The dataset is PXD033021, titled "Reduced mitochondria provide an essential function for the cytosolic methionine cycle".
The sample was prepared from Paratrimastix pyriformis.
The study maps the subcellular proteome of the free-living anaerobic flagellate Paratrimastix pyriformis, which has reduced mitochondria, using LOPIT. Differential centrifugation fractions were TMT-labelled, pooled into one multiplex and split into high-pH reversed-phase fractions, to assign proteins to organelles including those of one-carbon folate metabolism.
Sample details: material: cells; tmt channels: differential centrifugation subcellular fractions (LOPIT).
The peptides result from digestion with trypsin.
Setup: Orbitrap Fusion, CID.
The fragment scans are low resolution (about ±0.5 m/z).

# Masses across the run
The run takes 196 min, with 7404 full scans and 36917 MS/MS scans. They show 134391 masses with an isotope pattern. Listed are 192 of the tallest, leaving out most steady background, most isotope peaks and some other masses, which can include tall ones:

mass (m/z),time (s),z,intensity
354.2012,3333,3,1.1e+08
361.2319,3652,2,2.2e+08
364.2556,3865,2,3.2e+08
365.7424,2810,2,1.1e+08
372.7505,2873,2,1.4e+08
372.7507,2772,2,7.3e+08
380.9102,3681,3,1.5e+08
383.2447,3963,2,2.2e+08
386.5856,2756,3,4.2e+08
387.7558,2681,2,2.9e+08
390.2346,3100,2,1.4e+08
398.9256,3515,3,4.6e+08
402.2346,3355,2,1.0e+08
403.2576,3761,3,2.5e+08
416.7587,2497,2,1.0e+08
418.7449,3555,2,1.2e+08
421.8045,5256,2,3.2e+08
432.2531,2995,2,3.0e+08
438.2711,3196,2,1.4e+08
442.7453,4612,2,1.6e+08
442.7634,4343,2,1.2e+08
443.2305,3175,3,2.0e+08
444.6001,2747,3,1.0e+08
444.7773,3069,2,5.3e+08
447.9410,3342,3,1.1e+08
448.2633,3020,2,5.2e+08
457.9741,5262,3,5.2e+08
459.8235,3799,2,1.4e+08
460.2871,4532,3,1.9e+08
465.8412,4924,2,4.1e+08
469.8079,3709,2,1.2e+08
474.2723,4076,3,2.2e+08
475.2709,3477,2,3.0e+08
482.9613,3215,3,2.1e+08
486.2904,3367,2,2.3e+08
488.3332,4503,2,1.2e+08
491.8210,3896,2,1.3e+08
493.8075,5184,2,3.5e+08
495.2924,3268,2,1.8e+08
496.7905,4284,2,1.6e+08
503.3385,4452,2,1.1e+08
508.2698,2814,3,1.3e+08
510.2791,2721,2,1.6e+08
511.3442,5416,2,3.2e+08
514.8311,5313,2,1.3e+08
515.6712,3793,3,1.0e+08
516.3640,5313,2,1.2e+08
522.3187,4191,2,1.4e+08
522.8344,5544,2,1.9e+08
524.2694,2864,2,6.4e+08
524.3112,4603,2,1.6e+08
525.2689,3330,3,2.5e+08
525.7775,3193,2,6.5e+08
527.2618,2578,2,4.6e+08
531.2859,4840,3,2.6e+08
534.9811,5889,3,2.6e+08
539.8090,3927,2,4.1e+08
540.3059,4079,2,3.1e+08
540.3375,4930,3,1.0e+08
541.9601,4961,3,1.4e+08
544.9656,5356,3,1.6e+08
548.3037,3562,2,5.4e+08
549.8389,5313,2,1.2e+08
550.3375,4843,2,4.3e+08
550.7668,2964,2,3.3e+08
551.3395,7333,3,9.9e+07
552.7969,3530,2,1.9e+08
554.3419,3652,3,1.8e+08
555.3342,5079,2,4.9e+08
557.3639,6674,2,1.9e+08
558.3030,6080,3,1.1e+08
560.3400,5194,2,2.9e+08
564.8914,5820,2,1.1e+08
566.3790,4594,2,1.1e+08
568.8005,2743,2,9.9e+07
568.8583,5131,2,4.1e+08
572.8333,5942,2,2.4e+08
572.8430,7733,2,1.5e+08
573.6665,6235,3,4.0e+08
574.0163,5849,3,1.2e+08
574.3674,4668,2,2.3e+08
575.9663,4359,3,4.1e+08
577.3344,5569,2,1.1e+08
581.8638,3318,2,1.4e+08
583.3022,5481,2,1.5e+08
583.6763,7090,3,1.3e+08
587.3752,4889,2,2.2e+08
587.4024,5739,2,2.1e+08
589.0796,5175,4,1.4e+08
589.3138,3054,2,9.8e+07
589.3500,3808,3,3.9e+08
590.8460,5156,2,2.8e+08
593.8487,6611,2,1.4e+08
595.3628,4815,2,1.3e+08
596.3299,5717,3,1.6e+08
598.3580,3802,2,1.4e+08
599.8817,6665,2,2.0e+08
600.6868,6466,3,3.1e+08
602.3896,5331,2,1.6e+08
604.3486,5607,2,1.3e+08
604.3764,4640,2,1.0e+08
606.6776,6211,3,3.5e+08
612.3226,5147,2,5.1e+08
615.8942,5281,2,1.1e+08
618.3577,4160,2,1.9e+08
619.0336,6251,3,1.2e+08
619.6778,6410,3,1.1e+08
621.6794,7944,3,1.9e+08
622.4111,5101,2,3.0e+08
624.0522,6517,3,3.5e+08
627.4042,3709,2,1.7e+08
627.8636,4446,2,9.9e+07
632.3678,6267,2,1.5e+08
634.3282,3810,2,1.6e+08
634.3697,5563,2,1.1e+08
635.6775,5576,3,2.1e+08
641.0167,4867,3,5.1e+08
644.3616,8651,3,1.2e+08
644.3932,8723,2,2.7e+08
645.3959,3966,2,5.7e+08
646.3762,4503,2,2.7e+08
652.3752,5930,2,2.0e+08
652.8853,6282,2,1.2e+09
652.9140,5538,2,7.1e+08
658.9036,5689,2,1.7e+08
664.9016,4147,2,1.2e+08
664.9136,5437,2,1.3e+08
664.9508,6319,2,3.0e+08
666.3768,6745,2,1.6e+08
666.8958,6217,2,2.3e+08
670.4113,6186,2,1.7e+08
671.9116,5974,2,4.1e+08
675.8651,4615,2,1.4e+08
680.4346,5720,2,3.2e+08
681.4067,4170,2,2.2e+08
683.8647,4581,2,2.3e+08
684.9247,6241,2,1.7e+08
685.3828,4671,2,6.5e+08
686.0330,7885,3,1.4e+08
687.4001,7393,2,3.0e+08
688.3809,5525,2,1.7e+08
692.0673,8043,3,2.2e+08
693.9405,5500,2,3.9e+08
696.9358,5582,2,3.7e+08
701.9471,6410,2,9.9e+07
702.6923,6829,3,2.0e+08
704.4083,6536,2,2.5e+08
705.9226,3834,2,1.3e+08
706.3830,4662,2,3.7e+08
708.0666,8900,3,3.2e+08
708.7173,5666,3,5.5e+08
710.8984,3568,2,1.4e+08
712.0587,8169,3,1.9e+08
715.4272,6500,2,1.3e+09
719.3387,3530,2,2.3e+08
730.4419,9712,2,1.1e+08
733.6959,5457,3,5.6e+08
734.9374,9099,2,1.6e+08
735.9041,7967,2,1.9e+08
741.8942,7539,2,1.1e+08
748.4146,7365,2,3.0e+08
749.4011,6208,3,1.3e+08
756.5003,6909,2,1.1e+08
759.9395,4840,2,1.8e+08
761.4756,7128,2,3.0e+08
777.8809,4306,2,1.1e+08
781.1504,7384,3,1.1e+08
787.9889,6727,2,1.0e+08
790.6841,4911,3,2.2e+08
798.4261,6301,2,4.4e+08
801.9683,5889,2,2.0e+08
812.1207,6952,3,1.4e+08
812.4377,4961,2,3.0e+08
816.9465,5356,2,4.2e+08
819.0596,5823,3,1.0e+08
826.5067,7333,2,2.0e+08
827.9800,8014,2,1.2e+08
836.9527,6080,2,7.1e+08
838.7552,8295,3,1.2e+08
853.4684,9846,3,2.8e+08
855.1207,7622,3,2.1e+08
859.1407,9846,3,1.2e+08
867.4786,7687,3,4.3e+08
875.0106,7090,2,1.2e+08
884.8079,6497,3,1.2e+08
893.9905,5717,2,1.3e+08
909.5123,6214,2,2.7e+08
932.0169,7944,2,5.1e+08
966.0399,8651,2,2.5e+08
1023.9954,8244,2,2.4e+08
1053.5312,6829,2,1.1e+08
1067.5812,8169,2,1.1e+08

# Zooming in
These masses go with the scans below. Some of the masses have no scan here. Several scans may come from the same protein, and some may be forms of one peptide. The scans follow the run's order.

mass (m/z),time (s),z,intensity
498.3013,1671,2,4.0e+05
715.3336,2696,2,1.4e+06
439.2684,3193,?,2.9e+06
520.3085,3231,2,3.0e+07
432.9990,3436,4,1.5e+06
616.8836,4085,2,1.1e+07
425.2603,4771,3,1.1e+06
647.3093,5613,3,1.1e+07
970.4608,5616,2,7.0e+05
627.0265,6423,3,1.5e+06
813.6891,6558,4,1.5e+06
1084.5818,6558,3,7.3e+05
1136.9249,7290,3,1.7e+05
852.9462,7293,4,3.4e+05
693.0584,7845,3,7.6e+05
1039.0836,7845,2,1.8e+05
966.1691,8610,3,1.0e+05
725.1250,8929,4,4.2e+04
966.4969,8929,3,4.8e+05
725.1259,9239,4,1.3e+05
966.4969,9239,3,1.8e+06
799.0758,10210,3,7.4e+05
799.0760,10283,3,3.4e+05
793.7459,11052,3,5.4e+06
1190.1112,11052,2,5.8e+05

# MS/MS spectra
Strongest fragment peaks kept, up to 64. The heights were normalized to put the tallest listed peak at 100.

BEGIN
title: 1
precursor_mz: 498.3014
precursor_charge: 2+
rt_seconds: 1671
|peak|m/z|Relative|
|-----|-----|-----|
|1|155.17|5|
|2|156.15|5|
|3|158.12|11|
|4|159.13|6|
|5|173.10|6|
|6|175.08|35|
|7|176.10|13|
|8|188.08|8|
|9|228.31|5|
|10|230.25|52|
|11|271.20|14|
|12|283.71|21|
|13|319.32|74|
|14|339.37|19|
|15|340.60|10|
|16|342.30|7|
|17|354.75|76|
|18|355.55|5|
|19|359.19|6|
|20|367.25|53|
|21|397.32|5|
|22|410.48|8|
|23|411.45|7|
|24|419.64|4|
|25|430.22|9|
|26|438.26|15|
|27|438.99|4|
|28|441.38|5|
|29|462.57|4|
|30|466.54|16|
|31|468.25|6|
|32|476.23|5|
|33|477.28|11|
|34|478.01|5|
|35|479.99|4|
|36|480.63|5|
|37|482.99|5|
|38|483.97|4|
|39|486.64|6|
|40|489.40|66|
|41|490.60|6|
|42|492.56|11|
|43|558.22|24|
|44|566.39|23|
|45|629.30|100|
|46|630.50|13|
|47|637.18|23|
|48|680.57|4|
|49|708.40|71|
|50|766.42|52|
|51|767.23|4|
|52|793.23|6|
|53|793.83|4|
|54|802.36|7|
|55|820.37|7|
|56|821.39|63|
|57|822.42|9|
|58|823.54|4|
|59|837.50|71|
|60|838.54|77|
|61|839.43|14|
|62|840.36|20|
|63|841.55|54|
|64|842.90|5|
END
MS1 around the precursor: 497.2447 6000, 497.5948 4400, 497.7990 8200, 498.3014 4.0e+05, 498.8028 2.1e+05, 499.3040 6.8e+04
Explained peaks:
175.08	y(1) +R
359.19	y(3) +AL
430.22	y(4) +A
558.22	y(5) +Q
629.30	y(6) +A
367.25	b(1) +(tmt)-H
438.26	b(2) +A
566.39	b(3) +Q
637.18	b(4) +A
319.32	b(4)++
708.40	b(5) +A
354.75	b(5)++
821.39	b(6) +L
158.12	y(1)-NH3
271.20	y(2)-NH3
339.37	a(1)
489.40	precursor-H2O++
630.50	y(6) M+1
822.42	b(6) M+1
Best match: (tmt)-HAQAALR [99%]
From: GPI transamidase component PIG-T (PAPYR_3965, A0ABQ8UN67)

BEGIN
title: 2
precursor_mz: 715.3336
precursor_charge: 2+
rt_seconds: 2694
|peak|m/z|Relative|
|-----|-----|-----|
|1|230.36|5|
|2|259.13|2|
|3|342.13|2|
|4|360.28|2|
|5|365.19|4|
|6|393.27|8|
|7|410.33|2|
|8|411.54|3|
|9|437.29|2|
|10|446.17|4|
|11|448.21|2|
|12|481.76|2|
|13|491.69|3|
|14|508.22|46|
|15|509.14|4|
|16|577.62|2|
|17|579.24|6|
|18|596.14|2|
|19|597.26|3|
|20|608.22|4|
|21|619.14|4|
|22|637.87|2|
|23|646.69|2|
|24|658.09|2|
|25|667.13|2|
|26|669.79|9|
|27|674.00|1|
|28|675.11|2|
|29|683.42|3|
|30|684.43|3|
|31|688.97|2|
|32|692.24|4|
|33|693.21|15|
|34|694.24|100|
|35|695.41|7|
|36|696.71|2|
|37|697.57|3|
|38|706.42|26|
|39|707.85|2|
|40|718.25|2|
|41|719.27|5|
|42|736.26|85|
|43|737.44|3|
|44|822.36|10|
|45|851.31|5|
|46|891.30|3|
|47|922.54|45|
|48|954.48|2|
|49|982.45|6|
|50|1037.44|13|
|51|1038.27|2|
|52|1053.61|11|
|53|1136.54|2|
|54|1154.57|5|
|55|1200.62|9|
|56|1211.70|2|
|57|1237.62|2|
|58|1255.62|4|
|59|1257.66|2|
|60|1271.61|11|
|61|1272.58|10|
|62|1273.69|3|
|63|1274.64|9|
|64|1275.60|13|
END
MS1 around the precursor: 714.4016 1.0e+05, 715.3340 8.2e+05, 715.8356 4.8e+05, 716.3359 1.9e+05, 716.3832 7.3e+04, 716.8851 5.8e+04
Explained peaks:
448.21	y(4)
608.22	y(5) +C(cam)
736.26	y(6) +Q
851.31	y(7) +D
922.54	y(8) +A
1037.44	y(9) +D
393.27	b(1) +(tmt)-Y
508.22	b(2) +D
579.24	b(3) +A
694.24	b(4) +D
822.36	b(5) +Q
982.45	b(6) +C(cam)
1053.61	b(7) +A
1154.57	b(8) +T
1255.62	b(9) +T
259.13	y(2)-NH3
719.27	y(6)-NH3
1136.54	b(8)-H2O
1237.62	b(9)-H2O
365.19	a(1)
706.42	precursor-H2O++
509.14	b(2) M+1
695.41	b(4) M+1
737.44	y(6) M+1
1038.27	y(9) M+1
Best match: (tmt)-YDADQC(cam)ATTR [99%]
From: Uncharacterized protein (PAPYR_2958, A0ABQ8UVE5)

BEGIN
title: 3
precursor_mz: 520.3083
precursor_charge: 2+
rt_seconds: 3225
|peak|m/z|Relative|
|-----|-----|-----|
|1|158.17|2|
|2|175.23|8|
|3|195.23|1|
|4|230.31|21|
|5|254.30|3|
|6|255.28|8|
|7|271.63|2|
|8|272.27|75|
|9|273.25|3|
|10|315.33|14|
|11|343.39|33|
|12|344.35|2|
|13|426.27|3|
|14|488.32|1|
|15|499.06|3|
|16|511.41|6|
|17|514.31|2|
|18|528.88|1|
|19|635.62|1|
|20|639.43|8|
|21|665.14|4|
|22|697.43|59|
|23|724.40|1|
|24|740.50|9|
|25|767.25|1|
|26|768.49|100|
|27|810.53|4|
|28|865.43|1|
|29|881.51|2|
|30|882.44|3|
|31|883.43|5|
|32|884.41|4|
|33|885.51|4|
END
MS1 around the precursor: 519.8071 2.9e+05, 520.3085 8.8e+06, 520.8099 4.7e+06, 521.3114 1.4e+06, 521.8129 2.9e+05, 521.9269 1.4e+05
Explained peaks:
175.23	y(1) +R
272.27	y(2) +P
697.43	y(6)
343.39	b(1) +(tmt)-L
639.43	b(4) +PAQ
768.49	b(5) +E
254.30	y(2)-H2O
255.28	y(2)-NH3
315.33	a(1)
740.50	a(5)
Best match: (tmt)-LPAQEPR [98%]
From: Cofilin (PAPYR_2165, A0ABQ8UTA7)

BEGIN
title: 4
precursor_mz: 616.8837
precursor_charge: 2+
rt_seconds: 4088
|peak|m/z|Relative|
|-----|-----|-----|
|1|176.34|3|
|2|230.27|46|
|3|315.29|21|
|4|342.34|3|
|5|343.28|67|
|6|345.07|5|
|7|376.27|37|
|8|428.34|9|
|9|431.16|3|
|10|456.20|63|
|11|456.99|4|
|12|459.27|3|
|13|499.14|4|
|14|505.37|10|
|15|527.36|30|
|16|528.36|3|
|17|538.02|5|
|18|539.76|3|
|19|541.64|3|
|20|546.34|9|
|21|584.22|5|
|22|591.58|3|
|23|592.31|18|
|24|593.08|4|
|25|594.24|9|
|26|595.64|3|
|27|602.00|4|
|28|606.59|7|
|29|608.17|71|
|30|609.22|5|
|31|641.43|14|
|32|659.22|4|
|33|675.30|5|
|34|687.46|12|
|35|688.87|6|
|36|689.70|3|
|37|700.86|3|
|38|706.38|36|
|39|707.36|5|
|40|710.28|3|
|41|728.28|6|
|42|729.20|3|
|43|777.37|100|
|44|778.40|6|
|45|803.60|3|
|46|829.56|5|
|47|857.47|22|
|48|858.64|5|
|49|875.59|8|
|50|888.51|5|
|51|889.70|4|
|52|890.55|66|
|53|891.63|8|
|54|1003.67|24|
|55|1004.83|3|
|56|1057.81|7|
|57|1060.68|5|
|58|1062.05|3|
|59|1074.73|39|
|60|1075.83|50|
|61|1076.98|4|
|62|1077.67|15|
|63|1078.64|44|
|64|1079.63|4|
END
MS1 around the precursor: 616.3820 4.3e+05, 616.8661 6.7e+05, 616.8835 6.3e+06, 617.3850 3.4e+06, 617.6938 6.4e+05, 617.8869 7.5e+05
Explained peaks:
376.27	y(1) +K(tmt)
505.37	y(2) +E
592.31	y(3) +S
706.38	y(4) +N
777.37	y(5) +A
890.55	y(6) +I
343.28	b(1) +(tmt)-L
456.20	b(2) +I
527.36	b(3) +A
641.43	b(4) +N
857.47	b(6) +SE
315.29	a(1)
428.34	a(2)
608.17	precursor-H2O++
528.36	b(3) M+1
707.36	y(4) M+1
778.40	y(5) M+1
858.64	b(6) M+1
891.63	y(6) M+1
Best match: (tmt)-LIANSEK(tmt) [99%]
From: Uncharacterized protein (PAPYR_2958, A0ABQ8UVE5)

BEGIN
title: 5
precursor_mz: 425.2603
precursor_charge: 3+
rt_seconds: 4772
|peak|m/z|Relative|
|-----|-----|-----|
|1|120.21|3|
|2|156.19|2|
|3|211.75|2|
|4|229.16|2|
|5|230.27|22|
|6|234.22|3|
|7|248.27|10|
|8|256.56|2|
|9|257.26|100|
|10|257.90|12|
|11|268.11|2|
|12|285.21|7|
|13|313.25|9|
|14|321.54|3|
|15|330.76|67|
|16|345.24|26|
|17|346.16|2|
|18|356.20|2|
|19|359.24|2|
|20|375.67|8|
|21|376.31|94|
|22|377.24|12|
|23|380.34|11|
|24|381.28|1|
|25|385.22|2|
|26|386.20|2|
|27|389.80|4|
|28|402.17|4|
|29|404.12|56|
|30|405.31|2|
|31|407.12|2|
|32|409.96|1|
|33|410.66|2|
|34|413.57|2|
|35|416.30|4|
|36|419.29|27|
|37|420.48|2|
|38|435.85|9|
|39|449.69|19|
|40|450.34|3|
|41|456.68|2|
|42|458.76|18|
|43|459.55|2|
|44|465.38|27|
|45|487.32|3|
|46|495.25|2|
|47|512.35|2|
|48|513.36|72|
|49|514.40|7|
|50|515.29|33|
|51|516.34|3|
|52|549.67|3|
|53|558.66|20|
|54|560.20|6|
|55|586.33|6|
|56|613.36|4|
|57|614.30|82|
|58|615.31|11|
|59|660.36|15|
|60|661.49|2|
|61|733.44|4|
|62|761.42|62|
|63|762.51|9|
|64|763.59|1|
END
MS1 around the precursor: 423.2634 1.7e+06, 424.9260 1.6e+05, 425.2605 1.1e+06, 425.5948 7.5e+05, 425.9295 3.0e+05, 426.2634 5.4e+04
Explained peaks:
376.31	y(1) +K(tmt)
513.36	y(2) +H
257.26	y(2)++
660.36	y(3) +F
330.76	y(3)++
380.34	y(4)++ +V
465.38	y(6)++ +GL
345.24	b(1) +(tmt)-N(deam)
402.17	b(2) +G
515.29	b(3) +L
614.30	b(4) +V
761.42	b(5) +F
449.69	b(6)++ +H
487.32	a(3)
419.29	precursor-H2O+++
120.21	imm F
377.24	y(1) M+1
514.40	y(2) M+1
516.34	b(3) M+1
615.31	b(4) M+1
661.49	y(3) M+1
762.51	b(5) M+1
Best match: (tmt)-N(deam)GLVFHK(tmt) [99%]
From: Adenylate kinase 2 (PAPYR_5183, A0ABQ8UI60)

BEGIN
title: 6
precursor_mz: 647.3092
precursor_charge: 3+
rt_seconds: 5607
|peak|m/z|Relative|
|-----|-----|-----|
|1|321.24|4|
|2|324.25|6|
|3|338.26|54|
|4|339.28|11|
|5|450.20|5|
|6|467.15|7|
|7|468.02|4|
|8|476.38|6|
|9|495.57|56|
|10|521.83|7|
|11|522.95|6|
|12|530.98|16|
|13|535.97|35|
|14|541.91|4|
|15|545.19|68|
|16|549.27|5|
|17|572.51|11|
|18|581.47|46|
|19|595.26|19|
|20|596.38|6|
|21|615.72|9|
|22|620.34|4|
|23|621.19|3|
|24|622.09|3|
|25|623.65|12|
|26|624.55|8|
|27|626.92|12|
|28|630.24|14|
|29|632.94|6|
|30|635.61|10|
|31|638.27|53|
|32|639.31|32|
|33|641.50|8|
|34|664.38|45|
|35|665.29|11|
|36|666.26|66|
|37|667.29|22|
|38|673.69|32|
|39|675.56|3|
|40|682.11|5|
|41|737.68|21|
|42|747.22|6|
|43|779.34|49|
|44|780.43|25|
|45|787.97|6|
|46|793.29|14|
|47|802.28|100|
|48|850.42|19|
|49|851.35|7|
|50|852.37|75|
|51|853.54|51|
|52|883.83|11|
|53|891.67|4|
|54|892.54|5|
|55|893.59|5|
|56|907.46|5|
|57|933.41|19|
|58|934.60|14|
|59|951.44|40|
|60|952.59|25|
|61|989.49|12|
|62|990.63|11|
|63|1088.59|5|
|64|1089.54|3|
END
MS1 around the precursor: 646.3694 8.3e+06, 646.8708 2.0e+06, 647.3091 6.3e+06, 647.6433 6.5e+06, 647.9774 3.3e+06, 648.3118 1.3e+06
Explained peaks:
338.26	y(2) +YR
595.26	y(4) +QE
666.26	y(5) +A
852.37	y(6) +W
989.49	y(7) +H
495.57	y(7)++
581.47	y(9)++ +AT
549.27	b(3) +(tmt)-GYV
664.38	b(4) +D
779.34	b(5) +D
850.42	b(6) +A
951.44	b(7) +T
476.38	b(7)++
1088.59	b(8) +H
638.27	b(9)++ +W
673.69	b(10)++ +A
802.28	b(12)++ +QE
883.83	b(13)++ +Y
321.24	y(2)-NH3
933.41	b(7)-H2O
535.97	b(8)-H2O++
630.24	y(10)-NH3++ or y(10)-H2O++
596.38	y(4) M+1
665.29	b(4) M+1
667.29	y(5) M+1
780.43	b(5) M+1
851.35	b(6) M+1
853.54	y(6) M+1
934.60	b(7)-H2O M+1
952.59	b(7) M+1
1089.54	b(8) M+1
Best match: (tmt)-GYVDDATHWAQEYR [99%]
From: Uncharacterized protein (PAPYR_2958, A0ABQ8UVE5)

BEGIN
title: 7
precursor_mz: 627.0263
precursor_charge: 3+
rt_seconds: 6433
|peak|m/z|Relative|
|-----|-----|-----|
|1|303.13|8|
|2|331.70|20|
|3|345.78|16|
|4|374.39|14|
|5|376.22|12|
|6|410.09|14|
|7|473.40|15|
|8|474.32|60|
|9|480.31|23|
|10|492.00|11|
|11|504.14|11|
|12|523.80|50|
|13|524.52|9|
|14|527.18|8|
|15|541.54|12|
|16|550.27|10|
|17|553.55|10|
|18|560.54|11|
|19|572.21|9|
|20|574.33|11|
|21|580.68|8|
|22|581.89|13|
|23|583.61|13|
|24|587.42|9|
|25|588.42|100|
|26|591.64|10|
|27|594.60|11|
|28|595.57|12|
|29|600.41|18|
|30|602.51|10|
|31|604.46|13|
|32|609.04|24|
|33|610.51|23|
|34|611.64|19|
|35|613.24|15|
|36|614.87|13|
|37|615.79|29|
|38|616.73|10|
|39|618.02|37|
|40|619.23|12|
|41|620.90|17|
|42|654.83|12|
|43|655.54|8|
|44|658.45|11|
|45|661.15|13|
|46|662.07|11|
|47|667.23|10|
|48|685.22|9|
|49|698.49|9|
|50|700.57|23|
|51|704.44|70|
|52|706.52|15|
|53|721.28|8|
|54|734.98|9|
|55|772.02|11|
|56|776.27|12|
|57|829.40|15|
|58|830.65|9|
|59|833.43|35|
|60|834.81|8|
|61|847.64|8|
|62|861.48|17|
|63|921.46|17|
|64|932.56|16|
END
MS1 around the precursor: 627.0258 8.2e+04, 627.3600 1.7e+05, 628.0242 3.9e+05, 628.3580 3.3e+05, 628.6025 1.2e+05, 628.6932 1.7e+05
Explained peaks:
704.44	y(6)
833.43	y(7) +E
932.56	y(8) +V
595.57	y(11)++ +GAE
700.57	y(13)++ +PL
480.31	b(2) +(tmt)-LH
345.78	b(4)++ +PL
374.39	b(5)++ +G
474.32	b(7)++ +AE
523.80	b(8)++ +V
588.42	b(9)++ +E
Best match: (tmt)-LHPLGAEVEPAFTLR [99%]
From: COMMD2 protein (PAPYR_6144, A0ABQ8UFY5)

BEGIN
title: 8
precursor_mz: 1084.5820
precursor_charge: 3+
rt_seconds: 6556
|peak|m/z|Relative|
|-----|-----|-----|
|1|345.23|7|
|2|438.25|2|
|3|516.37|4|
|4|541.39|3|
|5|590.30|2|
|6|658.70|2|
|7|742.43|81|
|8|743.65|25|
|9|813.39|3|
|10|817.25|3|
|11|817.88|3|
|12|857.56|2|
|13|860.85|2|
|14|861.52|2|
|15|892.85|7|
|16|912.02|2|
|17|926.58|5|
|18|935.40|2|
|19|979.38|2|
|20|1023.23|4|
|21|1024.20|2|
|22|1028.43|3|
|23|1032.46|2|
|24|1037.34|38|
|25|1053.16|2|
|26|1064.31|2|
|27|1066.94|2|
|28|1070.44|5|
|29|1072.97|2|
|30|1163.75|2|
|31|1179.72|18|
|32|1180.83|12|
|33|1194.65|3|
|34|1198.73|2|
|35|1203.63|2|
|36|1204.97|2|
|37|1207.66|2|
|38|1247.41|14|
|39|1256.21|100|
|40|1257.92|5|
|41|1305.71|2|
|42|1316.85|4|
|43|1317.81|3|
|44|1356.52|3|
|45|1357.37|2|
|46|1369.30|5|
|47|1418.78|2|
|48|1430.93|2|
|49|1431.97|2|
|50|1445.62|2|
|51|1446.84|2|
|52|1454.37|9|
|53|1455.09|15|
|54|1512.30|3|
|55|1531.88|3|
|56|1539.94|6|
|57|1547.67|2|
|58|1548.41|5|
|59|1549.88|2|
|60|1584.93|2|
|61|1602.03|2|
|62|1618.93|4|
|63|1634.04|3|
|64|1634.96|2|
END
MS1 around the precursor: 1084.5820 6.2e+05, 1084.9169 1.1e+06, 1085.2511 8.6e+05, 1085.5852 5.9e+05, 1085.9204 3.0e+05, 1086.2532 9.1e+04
Explained peaks:
516.37	y(4)
742.43	y(6) +PE
1179.72	y(10)
590.30	y(10)++
1634.04	y(12) +PK(tmt)
1356.52	y(22)++
1454.37	y(24)++ +PV
345.23	b(1) +(tmt)-D
541.39	b(3) +PV
813.39	b(6) +TGN
926.58	b(7) +I
1203.63	b(9) +YN
1316.85	b(10) +I
1531.88	b(12) +NT
1618.93	b(13) +S
1037.34	b(15)++ +PK(tmt)
1247.41	b(19)-NH3++
1180.83	y(10) M+1
1317.81	b(10) M+1
1634.96	y(12) M+1
Best match: (tmt)-DPVTGNIYNINTSPK(tmt)PPQDPEVLER [99%]
From: Adenylate kinase 2 (PAPYR_5183, A0ABQ8UI60)

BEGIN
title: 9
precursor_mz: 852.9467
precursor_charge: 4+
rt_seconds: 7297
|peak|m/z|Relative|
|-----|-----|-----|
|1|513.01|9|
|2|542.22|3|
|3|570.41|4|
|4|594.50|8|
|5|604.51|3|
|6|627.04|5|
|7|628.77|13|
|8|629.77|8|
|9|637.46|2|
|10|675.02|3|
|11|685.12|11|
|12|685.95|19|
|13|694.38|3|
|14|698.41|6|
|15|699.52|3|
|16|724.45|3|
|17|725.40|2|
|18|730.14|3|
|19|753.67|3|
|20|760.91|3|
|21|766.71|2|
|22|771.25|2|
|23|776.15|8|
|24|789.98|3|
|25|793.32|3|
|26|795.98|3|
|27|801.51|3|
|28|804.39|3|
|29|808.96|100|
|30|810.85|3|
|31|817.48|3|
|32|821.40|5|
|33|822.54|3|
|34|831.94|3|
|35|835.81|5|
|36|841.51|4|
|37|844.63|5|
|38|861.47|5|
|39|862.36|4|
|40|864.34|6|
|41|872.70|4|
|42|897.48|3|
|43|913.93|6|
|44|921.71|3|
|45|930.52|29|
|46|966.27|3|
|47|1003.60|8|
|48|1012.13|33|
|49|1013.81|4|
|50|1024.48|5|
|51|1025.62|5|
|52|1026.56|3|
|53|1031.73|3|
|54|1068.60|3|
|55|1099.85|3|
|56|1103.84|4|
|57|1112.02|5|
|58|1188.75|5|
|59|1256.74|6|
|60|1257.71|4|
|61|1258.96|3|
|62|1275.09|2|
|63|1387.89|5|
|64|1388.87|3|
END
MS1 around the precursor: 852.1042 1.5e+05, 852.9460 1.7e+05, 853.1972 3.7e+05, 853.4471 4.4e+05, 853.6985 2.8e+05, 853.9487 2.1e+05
Explained peaks:
801.51	y(7)
724.45	y(14)++
570.41	b(3) +(tmt)-QLV
698.41	b(4) +Q
861.47	b(5) +Y
1024.48	b(6) +Y
513.01	b(6)++
594.50	b(7)++ +Y
699.52	b(4) M+1
862.36	b(5) M+1
Best match: (tmt)-QLVQYYYSIYDQPAPVPAPGQPTPPHPR [90%]
From: NTF2-related export protein (PAPYR_9202, A0ABQ8UG37)

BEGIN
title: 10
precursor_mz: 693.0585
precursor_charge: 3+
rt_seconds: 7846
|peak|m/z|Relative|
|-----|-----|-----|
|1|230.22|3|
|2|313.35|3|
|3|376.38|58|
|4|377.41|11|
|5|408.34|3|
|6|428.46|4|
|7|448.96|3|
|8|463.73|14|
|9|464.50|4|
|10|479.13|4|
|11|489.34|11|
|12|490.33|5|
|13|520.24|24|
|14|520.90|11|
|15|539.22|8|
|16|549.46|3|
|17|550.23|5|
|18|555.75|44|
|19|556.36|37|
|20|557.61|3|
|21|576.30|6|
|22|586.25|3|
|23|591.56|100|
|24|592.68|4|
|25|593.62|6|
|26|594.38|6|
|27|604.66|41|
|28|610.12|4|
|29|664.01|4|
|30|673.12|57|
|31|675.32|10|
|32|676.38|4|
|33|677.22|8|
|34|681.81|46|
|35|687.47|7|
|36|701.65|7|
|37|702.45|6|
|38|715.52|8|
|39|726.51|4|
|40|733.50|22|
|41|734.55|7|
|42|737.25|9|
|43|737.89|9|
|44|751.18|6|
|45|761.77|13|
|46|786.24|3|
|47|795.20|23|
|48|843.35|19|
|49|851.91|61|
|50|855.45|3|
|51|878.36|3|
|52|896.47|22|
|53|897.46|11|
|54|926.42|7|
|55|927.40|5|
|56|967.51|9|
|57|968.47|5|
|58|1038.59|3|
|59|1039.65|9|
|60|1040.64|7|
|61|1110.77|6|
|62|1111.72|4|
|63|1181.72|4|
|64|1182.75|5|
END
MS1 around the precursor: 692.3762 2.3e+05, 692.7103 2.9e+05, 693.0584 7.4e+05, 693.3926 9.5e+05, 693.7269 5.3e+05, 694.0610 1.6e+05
Explained peaks:
376.38	y(1) +K(tmt)
489.34	y(2) +L
604.66	y(3) +D
733.50	y(4) +E
896.47	y(5) +Y
967.51	y(6) +A
1038.59	y(7) +A
576.30	y(8)++ +L
855.45	b(7)
926.42	b(8) +A
463.73	b(8)++
1039.65	b(9) +L
1110.77	b(10) +A
555.75	b(10)++
1181.72	b(11) +A
591.56	b(11)++
673.12	b(12)++ +Y
737.89	b(13)++ +E
795.20	b(14)++ +D
851.91	b(15)++ +L
715.52	y(4)-H2O
520.24	b(9)++ or y(7)++
377.41	y(1) M+1
490.33	y(2) M+1
734.55	y(4) M+1
897.46	y(5) M+1
927.40	b(8) M+1
968.47	y(6) M+1
1040.64	b(9) M+1
1111.72	b(10) M+1
Best match: (tmt)-GITADPAALAAYEDLK(tmt) [99%]
From: Cofilin (PAPYR_2165, A0ABQ8UTA7)

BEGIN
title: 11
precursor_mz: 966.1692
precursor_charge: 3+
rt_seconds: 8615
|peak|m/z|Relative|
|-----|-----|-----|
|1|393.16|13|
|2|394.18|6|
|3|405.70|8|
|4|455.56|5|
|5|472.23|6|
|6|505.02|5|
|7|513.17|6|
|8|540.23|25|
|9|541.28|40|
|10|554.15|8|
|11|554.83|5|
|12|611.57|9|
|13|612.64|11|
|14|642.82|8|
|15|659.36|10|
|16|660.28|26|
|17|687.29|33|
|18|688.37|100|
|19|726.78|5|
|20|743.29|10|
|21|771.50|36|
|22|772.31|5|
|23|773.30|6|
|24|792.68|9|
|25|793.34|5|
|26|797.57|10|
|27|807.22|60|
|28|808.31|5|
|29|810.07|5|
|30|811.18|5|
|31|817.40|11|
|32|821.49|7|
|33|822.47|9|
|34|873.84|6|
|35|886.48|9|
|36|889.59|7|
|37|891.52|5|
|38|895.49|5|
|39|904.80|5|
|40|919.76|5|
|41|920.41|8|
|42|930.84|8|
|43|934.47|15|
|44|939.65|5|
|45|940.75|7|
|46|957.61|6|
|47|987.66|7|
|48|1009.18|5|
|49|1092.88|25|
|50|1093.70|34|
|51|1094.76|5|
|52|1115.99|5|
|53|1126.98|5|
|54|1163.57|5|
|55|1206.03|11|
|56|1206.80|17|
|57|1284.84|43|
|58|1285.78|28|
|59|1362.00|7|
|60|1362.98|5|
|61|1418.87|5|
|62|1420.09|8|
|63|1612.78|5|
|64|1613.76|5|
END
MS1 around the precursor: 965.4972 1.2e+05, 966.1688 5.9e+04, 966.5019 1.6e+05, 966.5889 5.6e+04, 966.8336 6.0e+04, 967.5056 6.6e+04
Explained peaks:
773.30	y(6)
886.48	y(7) +I
987.66	y(8) +T
1284.84	y(11) +PEA
642.82	y(11)++
895.49	y(16)++
472.23	b(2) +(tmt)-IE
405.70	b(5)++ +NSH
505.02	b(7)++ +VV
743.29	b(11)++
771.50	b(12)++ +G
1612.78	b(13) +A
807.22	b(13)++
1362.00	b(23)++
793.34	b(5)-NH3
891.52	b(6)-H2O
1285.78	y(11) M+1
1613.76	b(13) M+1
Best match: (tmt)-IENSHVVVDFDGAPEATIQDLLER [99%]
From: Cofilin (PAPYR_2165, A0ABQ8UTA7)

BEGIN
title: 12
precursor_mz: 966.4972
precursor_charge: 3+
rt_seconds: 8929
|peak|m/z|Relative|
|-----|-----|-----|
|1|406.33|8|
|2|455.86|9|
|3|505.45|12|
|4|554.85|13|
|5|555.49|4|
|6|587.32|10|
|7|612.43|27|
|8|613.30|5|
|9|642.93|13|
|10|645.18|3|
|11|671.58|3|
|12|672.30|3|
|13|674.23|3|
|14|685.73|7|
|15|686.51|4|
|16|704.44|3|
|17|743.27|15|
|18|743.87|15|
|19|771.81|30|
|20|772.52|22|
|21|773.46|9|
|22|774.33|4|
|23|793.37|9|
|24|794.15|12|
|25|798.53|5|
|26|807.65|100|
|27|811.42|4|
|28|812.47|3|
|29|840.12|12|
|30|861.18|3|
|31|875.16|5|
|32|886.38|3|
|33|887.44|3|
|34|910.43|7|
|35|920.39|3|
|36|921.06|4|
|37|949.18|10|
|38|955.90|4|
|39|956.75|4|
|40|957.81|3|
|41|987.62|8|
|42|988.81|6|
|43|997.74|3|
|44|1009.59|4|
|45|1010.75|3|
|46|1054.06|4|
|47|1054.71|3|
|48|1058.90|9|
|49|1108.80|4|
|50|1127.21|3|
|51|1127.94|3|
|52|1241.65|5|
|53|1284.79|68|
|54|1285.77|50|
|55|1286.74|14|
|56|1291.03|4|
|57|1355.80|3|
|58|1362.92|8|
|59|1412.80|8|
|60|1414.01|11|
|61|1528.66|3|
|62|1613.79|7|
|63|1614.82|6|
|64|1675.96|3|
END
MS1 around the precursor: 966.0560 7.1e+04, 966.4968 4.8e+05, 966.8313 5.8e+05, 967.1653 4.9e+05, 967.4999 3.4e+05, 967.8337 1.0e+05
Compared with scan 11, the neutral mass is about 0.98 Da heavier. Recurring here: that scan's b(7)++, b(13)++, y(6), y(8), y(11) and y(11)++.
Explained peaks:
773.46	y(6)
987.62	y(8) +TI
1284.79	y(11) +PEA
642.93	y(11)++
1355.80	y(12) +A
1412.80	y(13) +G
587.32	b(3) +(tmt)-IEN(deam)
811.42	b(5) +SH
406.33	b(5)++
910.43	b(6) +V
455.86	b(6)++
1009.59	b(7) +V
505.45	b(7)++
1108.80	b(8) +V
554.85	b(8)++
612.43	b(9)++ +D
743.87	b(11)++ +FD
1613.79	b(13) +GA
807.65	b(13)++
1127.21	b(19)++
793.37	b(5)-H2O
798.53	b(13)-H2O++
1054.06	b(18)-H2O++
774.33	y(6) M+1
988.81	y(8) M+1
1010.75	b(7) M+1
1285.77	y(11) M+1
1614.82	b(13) M+1
Best match: (tmt)-IEN(deam)SHVVVDFDGAPEATIQDLLER [95%]
From: Cofilin (PAPYR_2165, A0ABQ8UTA7)

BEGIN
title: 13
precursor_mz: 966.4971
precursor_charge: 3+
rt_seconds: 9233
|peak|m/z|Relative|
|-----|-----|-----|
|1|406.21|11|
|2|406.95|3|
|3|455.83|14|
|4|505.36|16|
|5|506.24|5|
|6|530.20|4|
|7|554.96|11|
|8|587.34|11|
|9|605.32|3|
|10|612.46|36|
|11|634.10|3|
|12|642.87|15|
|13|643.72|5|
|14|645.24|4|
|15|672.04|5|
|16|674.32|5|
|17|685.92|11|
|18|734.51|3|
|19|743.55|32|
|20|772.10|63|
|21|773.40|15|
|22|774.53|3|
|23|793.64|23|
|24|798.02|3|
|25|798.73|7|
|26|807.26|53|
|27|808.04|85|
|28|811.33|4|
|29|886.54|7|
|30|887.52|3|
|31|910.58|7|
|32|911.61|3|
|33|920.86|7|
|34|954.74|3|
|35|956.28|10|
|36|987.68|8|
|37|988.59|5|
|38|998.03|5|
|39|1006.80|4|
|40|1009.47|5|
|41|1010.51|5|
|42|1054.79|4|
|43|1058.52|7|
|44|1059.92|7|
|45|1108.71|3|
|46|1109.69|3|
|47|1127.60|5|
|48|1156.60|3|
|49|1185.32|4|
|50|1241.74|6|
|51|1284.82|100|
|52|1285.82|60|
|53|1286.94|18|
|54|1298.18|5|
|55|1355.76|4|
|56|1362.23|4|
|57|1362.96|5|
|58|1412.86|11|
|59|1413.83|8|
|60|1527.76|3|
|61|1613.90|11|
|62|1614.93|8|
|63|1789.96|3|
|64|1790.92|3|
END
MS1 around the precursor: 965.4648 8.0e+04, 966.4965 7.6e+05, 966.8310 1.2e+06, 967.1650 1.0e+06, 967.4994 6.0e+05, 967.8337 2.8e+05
The same precursor as scan 12, but 5 min later. Shared peaks include scan 12's b(13), b(13)++, y(6), y(8), y(11), y(11)++, y(12) and y(13).
Explained peaks:
773.40	y(6)
886.54	y(7) +I
987.68	y(8) +T
1058.52	y(9) +A
1284.82	y(11) +PE
642.87	y(11)++
1355.76	y(12) +A
1412.86	y(13) +G
1527.76	y(14) +D
1789.96	y(16) +DF
587.34	b(3) +(tmt)-IEN(deam)
674.32	b(4) +S
406.21	b(5)++ +H
910.58	b(6) +V
455.83	b(6)++
505.36	b(7)++ +V
1108.71	b(8) +V
554.96	b(8)++
612.46	b(9)++ +D
685.92	b(10)++ +F
743.55	b(11)++ +D
772.10	b(12)++ +G
1613.90	b(13) +A
807.26	b(13)++
956.28	b(16)++ +PEA
1006.80	b(17)++ +T
1362.23	b(23)++
793.64	b(5)-H2O
774.53	y(6) M+1
887.52	y(7) M+1
988.59	y(8) M+1
1285.82	y(11) M+1
1413.83	y(13) M+1
1614.93	b(13) M+1
1790.92	y(16) M+1
Best match: (tmt)-IEN(deam)SHVVVDFDGAPEATIQDLLER [95%]
From: Cofilin (PAPYR_2165, A0ABQ8UTA7)

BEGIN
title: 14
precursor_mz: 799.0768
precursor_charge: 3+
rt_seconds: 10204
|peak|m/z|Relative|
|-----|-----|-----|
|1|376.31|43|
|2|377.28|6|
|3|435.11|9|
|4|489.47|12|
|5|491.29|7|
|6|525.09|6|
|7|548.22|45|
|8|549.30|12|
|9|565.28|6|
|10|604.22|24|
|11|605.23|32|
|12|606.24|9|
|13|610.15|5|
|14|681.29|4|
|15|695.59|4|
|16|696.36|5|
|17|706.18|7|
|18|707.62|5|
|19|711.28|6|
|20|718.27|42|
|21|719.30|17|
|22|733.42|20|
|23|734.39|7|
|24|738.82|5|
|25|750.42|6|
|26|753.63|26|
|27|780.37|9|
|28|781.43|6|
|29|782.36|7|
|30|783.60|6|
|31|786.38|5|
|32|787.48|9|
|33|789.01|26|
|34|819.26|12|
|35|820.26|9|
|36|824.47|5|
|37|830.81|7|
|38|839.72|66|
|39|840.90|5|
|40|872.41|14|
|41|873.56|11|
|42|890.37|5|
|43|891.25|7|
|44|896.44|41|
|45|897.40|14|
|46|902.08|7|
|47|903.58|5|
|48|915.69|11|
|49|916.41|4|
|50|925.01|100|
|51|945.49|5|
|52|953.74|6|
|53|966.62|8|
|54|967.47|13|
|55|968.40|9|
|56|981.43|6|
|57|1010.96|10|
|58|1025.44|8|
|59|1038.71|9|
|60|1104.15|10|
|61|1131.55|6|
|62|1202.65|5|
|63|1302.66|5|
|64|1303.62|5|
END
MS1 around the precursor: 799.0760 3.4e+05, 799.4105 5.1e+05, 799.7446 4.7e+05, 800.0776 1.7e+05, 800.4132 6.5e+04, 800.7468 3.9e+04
Relative to scan 10, the neutral mass is about 318.05 Da heavier. The peaks in common include scan 10's y(1), y(2), y(3), y(4), y(5) and y(6). Moved by the same mass, divided by the ion's charge: scan 10's b(11)++ to 750.42 (b(15)++ here), b(15)++ to 1010.96 (b(19)++ here).
Explained peaks:
376.31	y(1) +K(tmt)
489.47	y(2) +L
604.22	y(3) +D
733.42	y(4) +E
896.44	y(5) +Y
967.47	y(6) +A
753.63	y(12)++
789.01	y(13)++ +A
839.72	y(14)++ +T
435.11	b(3) +(ac)-MM(ox)N
548.22	b(4) +L
605.23	b(5) +G
718.27	b(6) +I
819.26	b(7) +T
890.37	b(8) +A
750.42	b(15)++
1010.96	b(19)++
915.69	y(16)-H2O++
872.41	b(8)-H2O
780.37	y(13)-NH3++ or y(13)-H2O++
377.28	y(1) M+1
549.30	b(4) M+1
606.24	b(5) M+1
719.30	b(6) M+1
734.39	y(4) M+1
897.40	y(5) M+1
968.40	y(6) M+1
Best match: (ac)-MM(ox)NLGITADPAALAAYEDLK(tmt) [60%]; alternatively (ac)-M(ox)MNLGITADPAALAAYEDLK(tmt) [40%]
From: Cofilin (PAPYR_2165, A0ABQ8UTA7)

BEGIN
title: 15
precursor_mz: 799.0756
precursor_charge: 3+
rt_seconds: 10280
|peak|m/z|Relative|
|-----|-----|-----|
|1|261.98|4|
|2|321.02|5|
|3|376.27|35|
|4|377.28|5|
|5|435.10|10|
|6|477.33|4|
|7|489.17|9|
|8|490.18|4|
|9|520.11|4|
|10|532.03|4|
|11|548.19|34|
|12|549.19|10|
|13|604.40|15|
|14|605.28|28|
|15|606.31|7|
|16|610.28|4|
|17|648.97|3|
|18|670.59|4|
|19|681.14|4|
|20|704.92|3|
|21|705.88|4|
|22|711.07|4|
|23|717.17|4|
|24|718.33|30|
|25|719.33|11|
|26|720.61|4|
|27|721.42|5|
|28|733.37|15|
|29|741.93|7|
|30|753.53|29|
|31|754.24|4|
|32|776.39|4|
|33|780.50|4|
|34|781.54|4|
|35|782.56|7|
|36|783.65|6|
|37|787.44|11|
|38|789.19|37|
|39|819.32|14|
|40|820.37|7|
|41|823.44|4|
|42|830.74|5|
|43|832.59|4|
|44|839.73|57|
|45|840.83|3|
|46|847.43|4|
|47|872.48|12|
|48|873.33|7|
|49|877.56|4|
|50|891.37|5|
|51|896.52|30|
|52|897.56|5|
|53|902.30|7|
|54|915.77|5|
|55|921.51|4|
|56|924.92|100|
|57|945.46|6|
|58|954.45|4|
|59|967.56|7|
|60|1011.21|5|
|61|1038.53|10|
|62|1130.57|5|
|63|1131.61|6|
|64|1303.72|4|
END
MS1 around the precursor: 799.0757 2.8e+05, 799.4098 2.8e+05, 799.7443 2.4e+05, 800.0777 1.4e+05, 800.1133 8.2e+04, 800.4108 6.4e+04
Explained peaks:
376.27	y(1) +K(tmt)
489.17	y(2) +L
604.40	y(3) +D
733.37	y(4) +E
967.56	y(6) +AY
1038.53	y(7) +A
753.53	y(12)++
789.19	y(13)++ +A
839.73	y(14)++ +T
924.92	y(16)++ +GI
321.02	b(2) +(ac)-M(ox)M
435.10	b(3) +N
548.19	b(4) +L
605.28	b(5) +G
718.33	b(6) +I
819.32	b(7) +T
872.48	b(8)-H2O
896.52	y(5) or b(17)++
377.28	y(1) M+1
549.19	b(4) M+1
606.31	b(5) M+1
719.33	b(6) M+1
820.37	b(7) M+1
Best match: (ac)-M(ox)MNLGITADPAALAAYEDLK(tmt) [50%]; alternatively (ac)-MM(ox)NLGITADPAALAAYEDLK(tmt) [50%]
From: Cofilin (PAPYR_2165, A0ABQ8UTA7)

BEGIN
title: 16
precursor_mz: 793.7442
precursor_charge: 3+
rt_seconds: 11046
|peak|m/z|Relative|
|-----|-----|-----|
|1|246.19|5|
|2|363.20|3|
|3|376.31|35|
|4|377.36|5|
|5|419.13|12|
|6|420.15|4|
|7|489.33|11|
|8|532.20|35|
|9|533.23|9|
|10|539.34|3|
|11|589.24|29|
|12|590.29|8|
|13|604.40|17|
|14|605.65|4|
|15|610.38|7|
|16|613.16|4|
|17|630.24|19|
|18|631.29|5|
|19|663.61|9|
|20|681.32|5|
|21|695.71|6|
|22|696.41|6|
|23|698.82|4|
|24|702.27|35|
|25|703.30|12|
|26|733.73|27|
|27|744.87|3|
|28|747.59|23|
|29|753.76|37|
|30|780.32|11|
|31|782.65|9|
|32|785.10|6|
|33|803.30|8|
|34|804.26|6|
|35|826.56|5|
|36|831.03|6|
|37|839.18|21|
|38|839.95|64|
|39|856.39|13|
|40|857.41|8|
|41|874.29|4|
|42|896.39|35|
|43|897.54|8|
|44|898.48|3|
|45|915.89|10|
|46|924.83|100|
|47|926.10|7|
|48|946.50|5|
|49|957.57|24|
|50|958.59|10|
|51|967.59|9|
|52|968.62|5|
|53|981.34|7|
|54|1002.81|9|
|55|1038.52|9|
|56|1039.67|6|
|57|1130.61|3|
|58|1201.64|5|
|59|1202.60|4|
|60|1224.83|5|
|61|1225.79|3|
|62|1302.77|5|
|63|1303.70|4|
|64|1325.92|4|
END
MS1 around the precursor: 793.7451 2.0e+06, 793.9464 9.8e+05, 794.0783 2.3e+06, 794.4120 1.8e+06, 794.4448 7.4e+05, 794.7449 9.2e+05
Against scan 10, the neutral mass is about 302.06 Da heavier. Shared peaks include scan 10's y(1), y(2), y(3), y(5), y(6) and y(7). Moved by the same mass, divided by the ion's charge: that scan's b(15)++ to 1002.81 (b(19)++ here).
Explained peaks:
376.31	y(1) +K(tmt)
489.33	y(2) +L
604.40	y(3) +D
896.39	y(5) +YE
967.59	y(6) +A
1038.52	y(7) +A
753.76	y(12)++
839.95	y(14)++ +TA
924.83	y(16)++ +GI
419.13	b(3) +(ac)-MMN
532.20	b(4) +L
589.24	b(5) +G
702.27	b(6) +I
803.30	b(7) +T
874.29	b(8) +A
1002.81	b(19)++
856.39	b(8)-H2O
377.36	y(1) M+1
420.15	b(3) M+1
533.23	b(4) M+1
590.29	b(5) M+1
703.30	b(6) M+1
804.26	b(7) M+1
897.54	y(5) M+1
968.62	y(6) M+1
1039.67	y(7) M+1
Best match: (ac)-MMNLGITADPAALAAYEDLK(tmt) [99%]
From: Cofilin (PAPYR_2165, A0ABQ8UTA7)

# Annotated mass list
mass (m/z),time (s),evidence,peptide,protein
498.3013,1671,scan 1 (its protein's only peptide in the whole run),(tmt)-HAQAALR,GPI transamidase component PIG-T (A0ABQ8UN67) (rests on one peptide)
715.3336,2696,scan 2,(tmt)-YDADQC(cam)ATTR,Uncharacterized protein (A0ABQ8UVE5)
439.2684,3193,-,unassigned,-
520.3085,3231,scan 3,(tmt)-LPAQEPR,Cofilin (A0ABQ8UTA7)
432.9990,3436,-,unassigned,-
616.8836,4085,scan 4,(tmt)-LIANSEK(tmt),Uncharacterized protein (A0ABQ8UVE5)
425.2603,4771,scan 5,(tmt)-N(deam)GLVFHK(tmt),Adenylate kinase 2 (A0ABQ8UI60)
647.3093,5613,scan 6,(tmt)-GYVDDATHWAQEYR,Uncharacterized protein (A0ABQ8UVE5)
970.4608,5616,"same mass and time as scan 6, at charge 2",(tmt)-GYVDDATHWAQEYR,Uncharacterized protein (A0ABQ8UVE5)
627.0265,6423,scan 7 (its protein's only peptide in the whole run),(tmt)-LHPLGAEVEPAFTLR,COMMD2 protein (A0ABQ8UFY5) (rests on one peptide)
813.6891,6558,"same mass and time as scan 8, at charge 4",(tmt)-DPVTGNIYNINTSPK(tmt)PPQDPEVLER,Adenylate kinase 2 (A0ABQ8UI60)
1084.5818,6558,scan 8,(tmt)-DPVTGNIYNINTSPK(tmt)PPQDPEVLER,Adenylate kinase 2 (A0ABQ8UI60)
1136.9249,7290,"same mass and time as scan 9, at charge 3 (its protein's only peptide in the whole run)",(tmt)-QLVQYYYSIYDQPAPVPAPGQPTPPHPR,NTF2-related export protein (A0ABQ8UG37) (rests on one peptide)
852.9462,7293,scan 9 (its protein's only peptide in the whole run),(tmt)-QLVQYYYSIYDQPAPVPAPGQPTPPHPR,NTF2-related export protein (A0ABQ8UG37) (rests on one peptide)
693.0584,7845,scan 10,(tmt)-GITADPAALAAYEDLK(tmt),Cofilin (A0ABQ8UTA7)
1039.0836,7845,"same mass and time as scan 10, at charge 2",(tmt)-GITADPAALAAYEDLK(tmt),Cofilin (A0ABQ8UTA7)
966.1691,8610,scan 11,(tmt)-IENSHVVVDFDGAPEATIQDLLER,Cofilin (A0ABQ8UTA7)
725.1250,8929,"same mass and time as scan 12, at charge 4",(tmt)-IEN(deam)SHVVVDFDGAPEATIQDLLER,Cofilin (A0ABQ8UTA7)
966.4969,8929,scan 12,(tmt)-IEN(deam)SHVVVDFDGAPEATIQDLLER,Cofilin (A0ABQ8UTA7)
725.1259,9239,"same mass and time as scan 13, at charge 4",(tmt)-IEN(deam)SHVVVDFDGAPEATIQDLLER,Cofilin (A0ABQ8UTA7)
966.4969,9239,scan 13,(tmt)-IEN(deam)SHVVVDFDGAPEATIQDLLER,Cofilin (A0ABQ8UTA7)
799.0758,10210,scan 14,(ac)-MM(ox)NLGITADPAALAAYEDLK(tmt) (site uncertain),Cofilin (A0ABQ8UTA7)
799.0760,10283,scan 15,(ac)-M(ox)MNLGITADPAALAAYEDLK(tmt) (site uncertain),Cofilin (A0ABQ8UTA7)
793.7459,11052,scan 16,(ac)-MMNLGITADPAALAAYEDLK(tmt),Cofilin (A0ABQ8UTA7)
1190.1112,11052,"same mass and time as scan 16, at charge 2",(ac)-MMNLGITADPAALAAYEDLK(tmt),Cofilin (A0ABQ8UTA7)

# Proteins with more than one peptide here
- Scans 2, 4 and 6: 3 peptides of Uncharacterized protein (PAPYR_2958, A0ABQ8UVE5). These scans cover residues 29-42, 353-362 and 379-385 of its 502 residues.
- Scans 3, 10, 11, 12, 13, 14, 15 and 16: 4 peptides of Cofilin (PAPYR_2165, A0ABQ8UTA7). These scans cover residues 1-20 and 32-62 of its 140 residues.
- Scans 5 and 8: 2 peptides of Adenylate kinase 2 (PAPYR_5183, A0ABQ8UI60). These scans cover residues 150-174 and 292-298 of its 405 residues.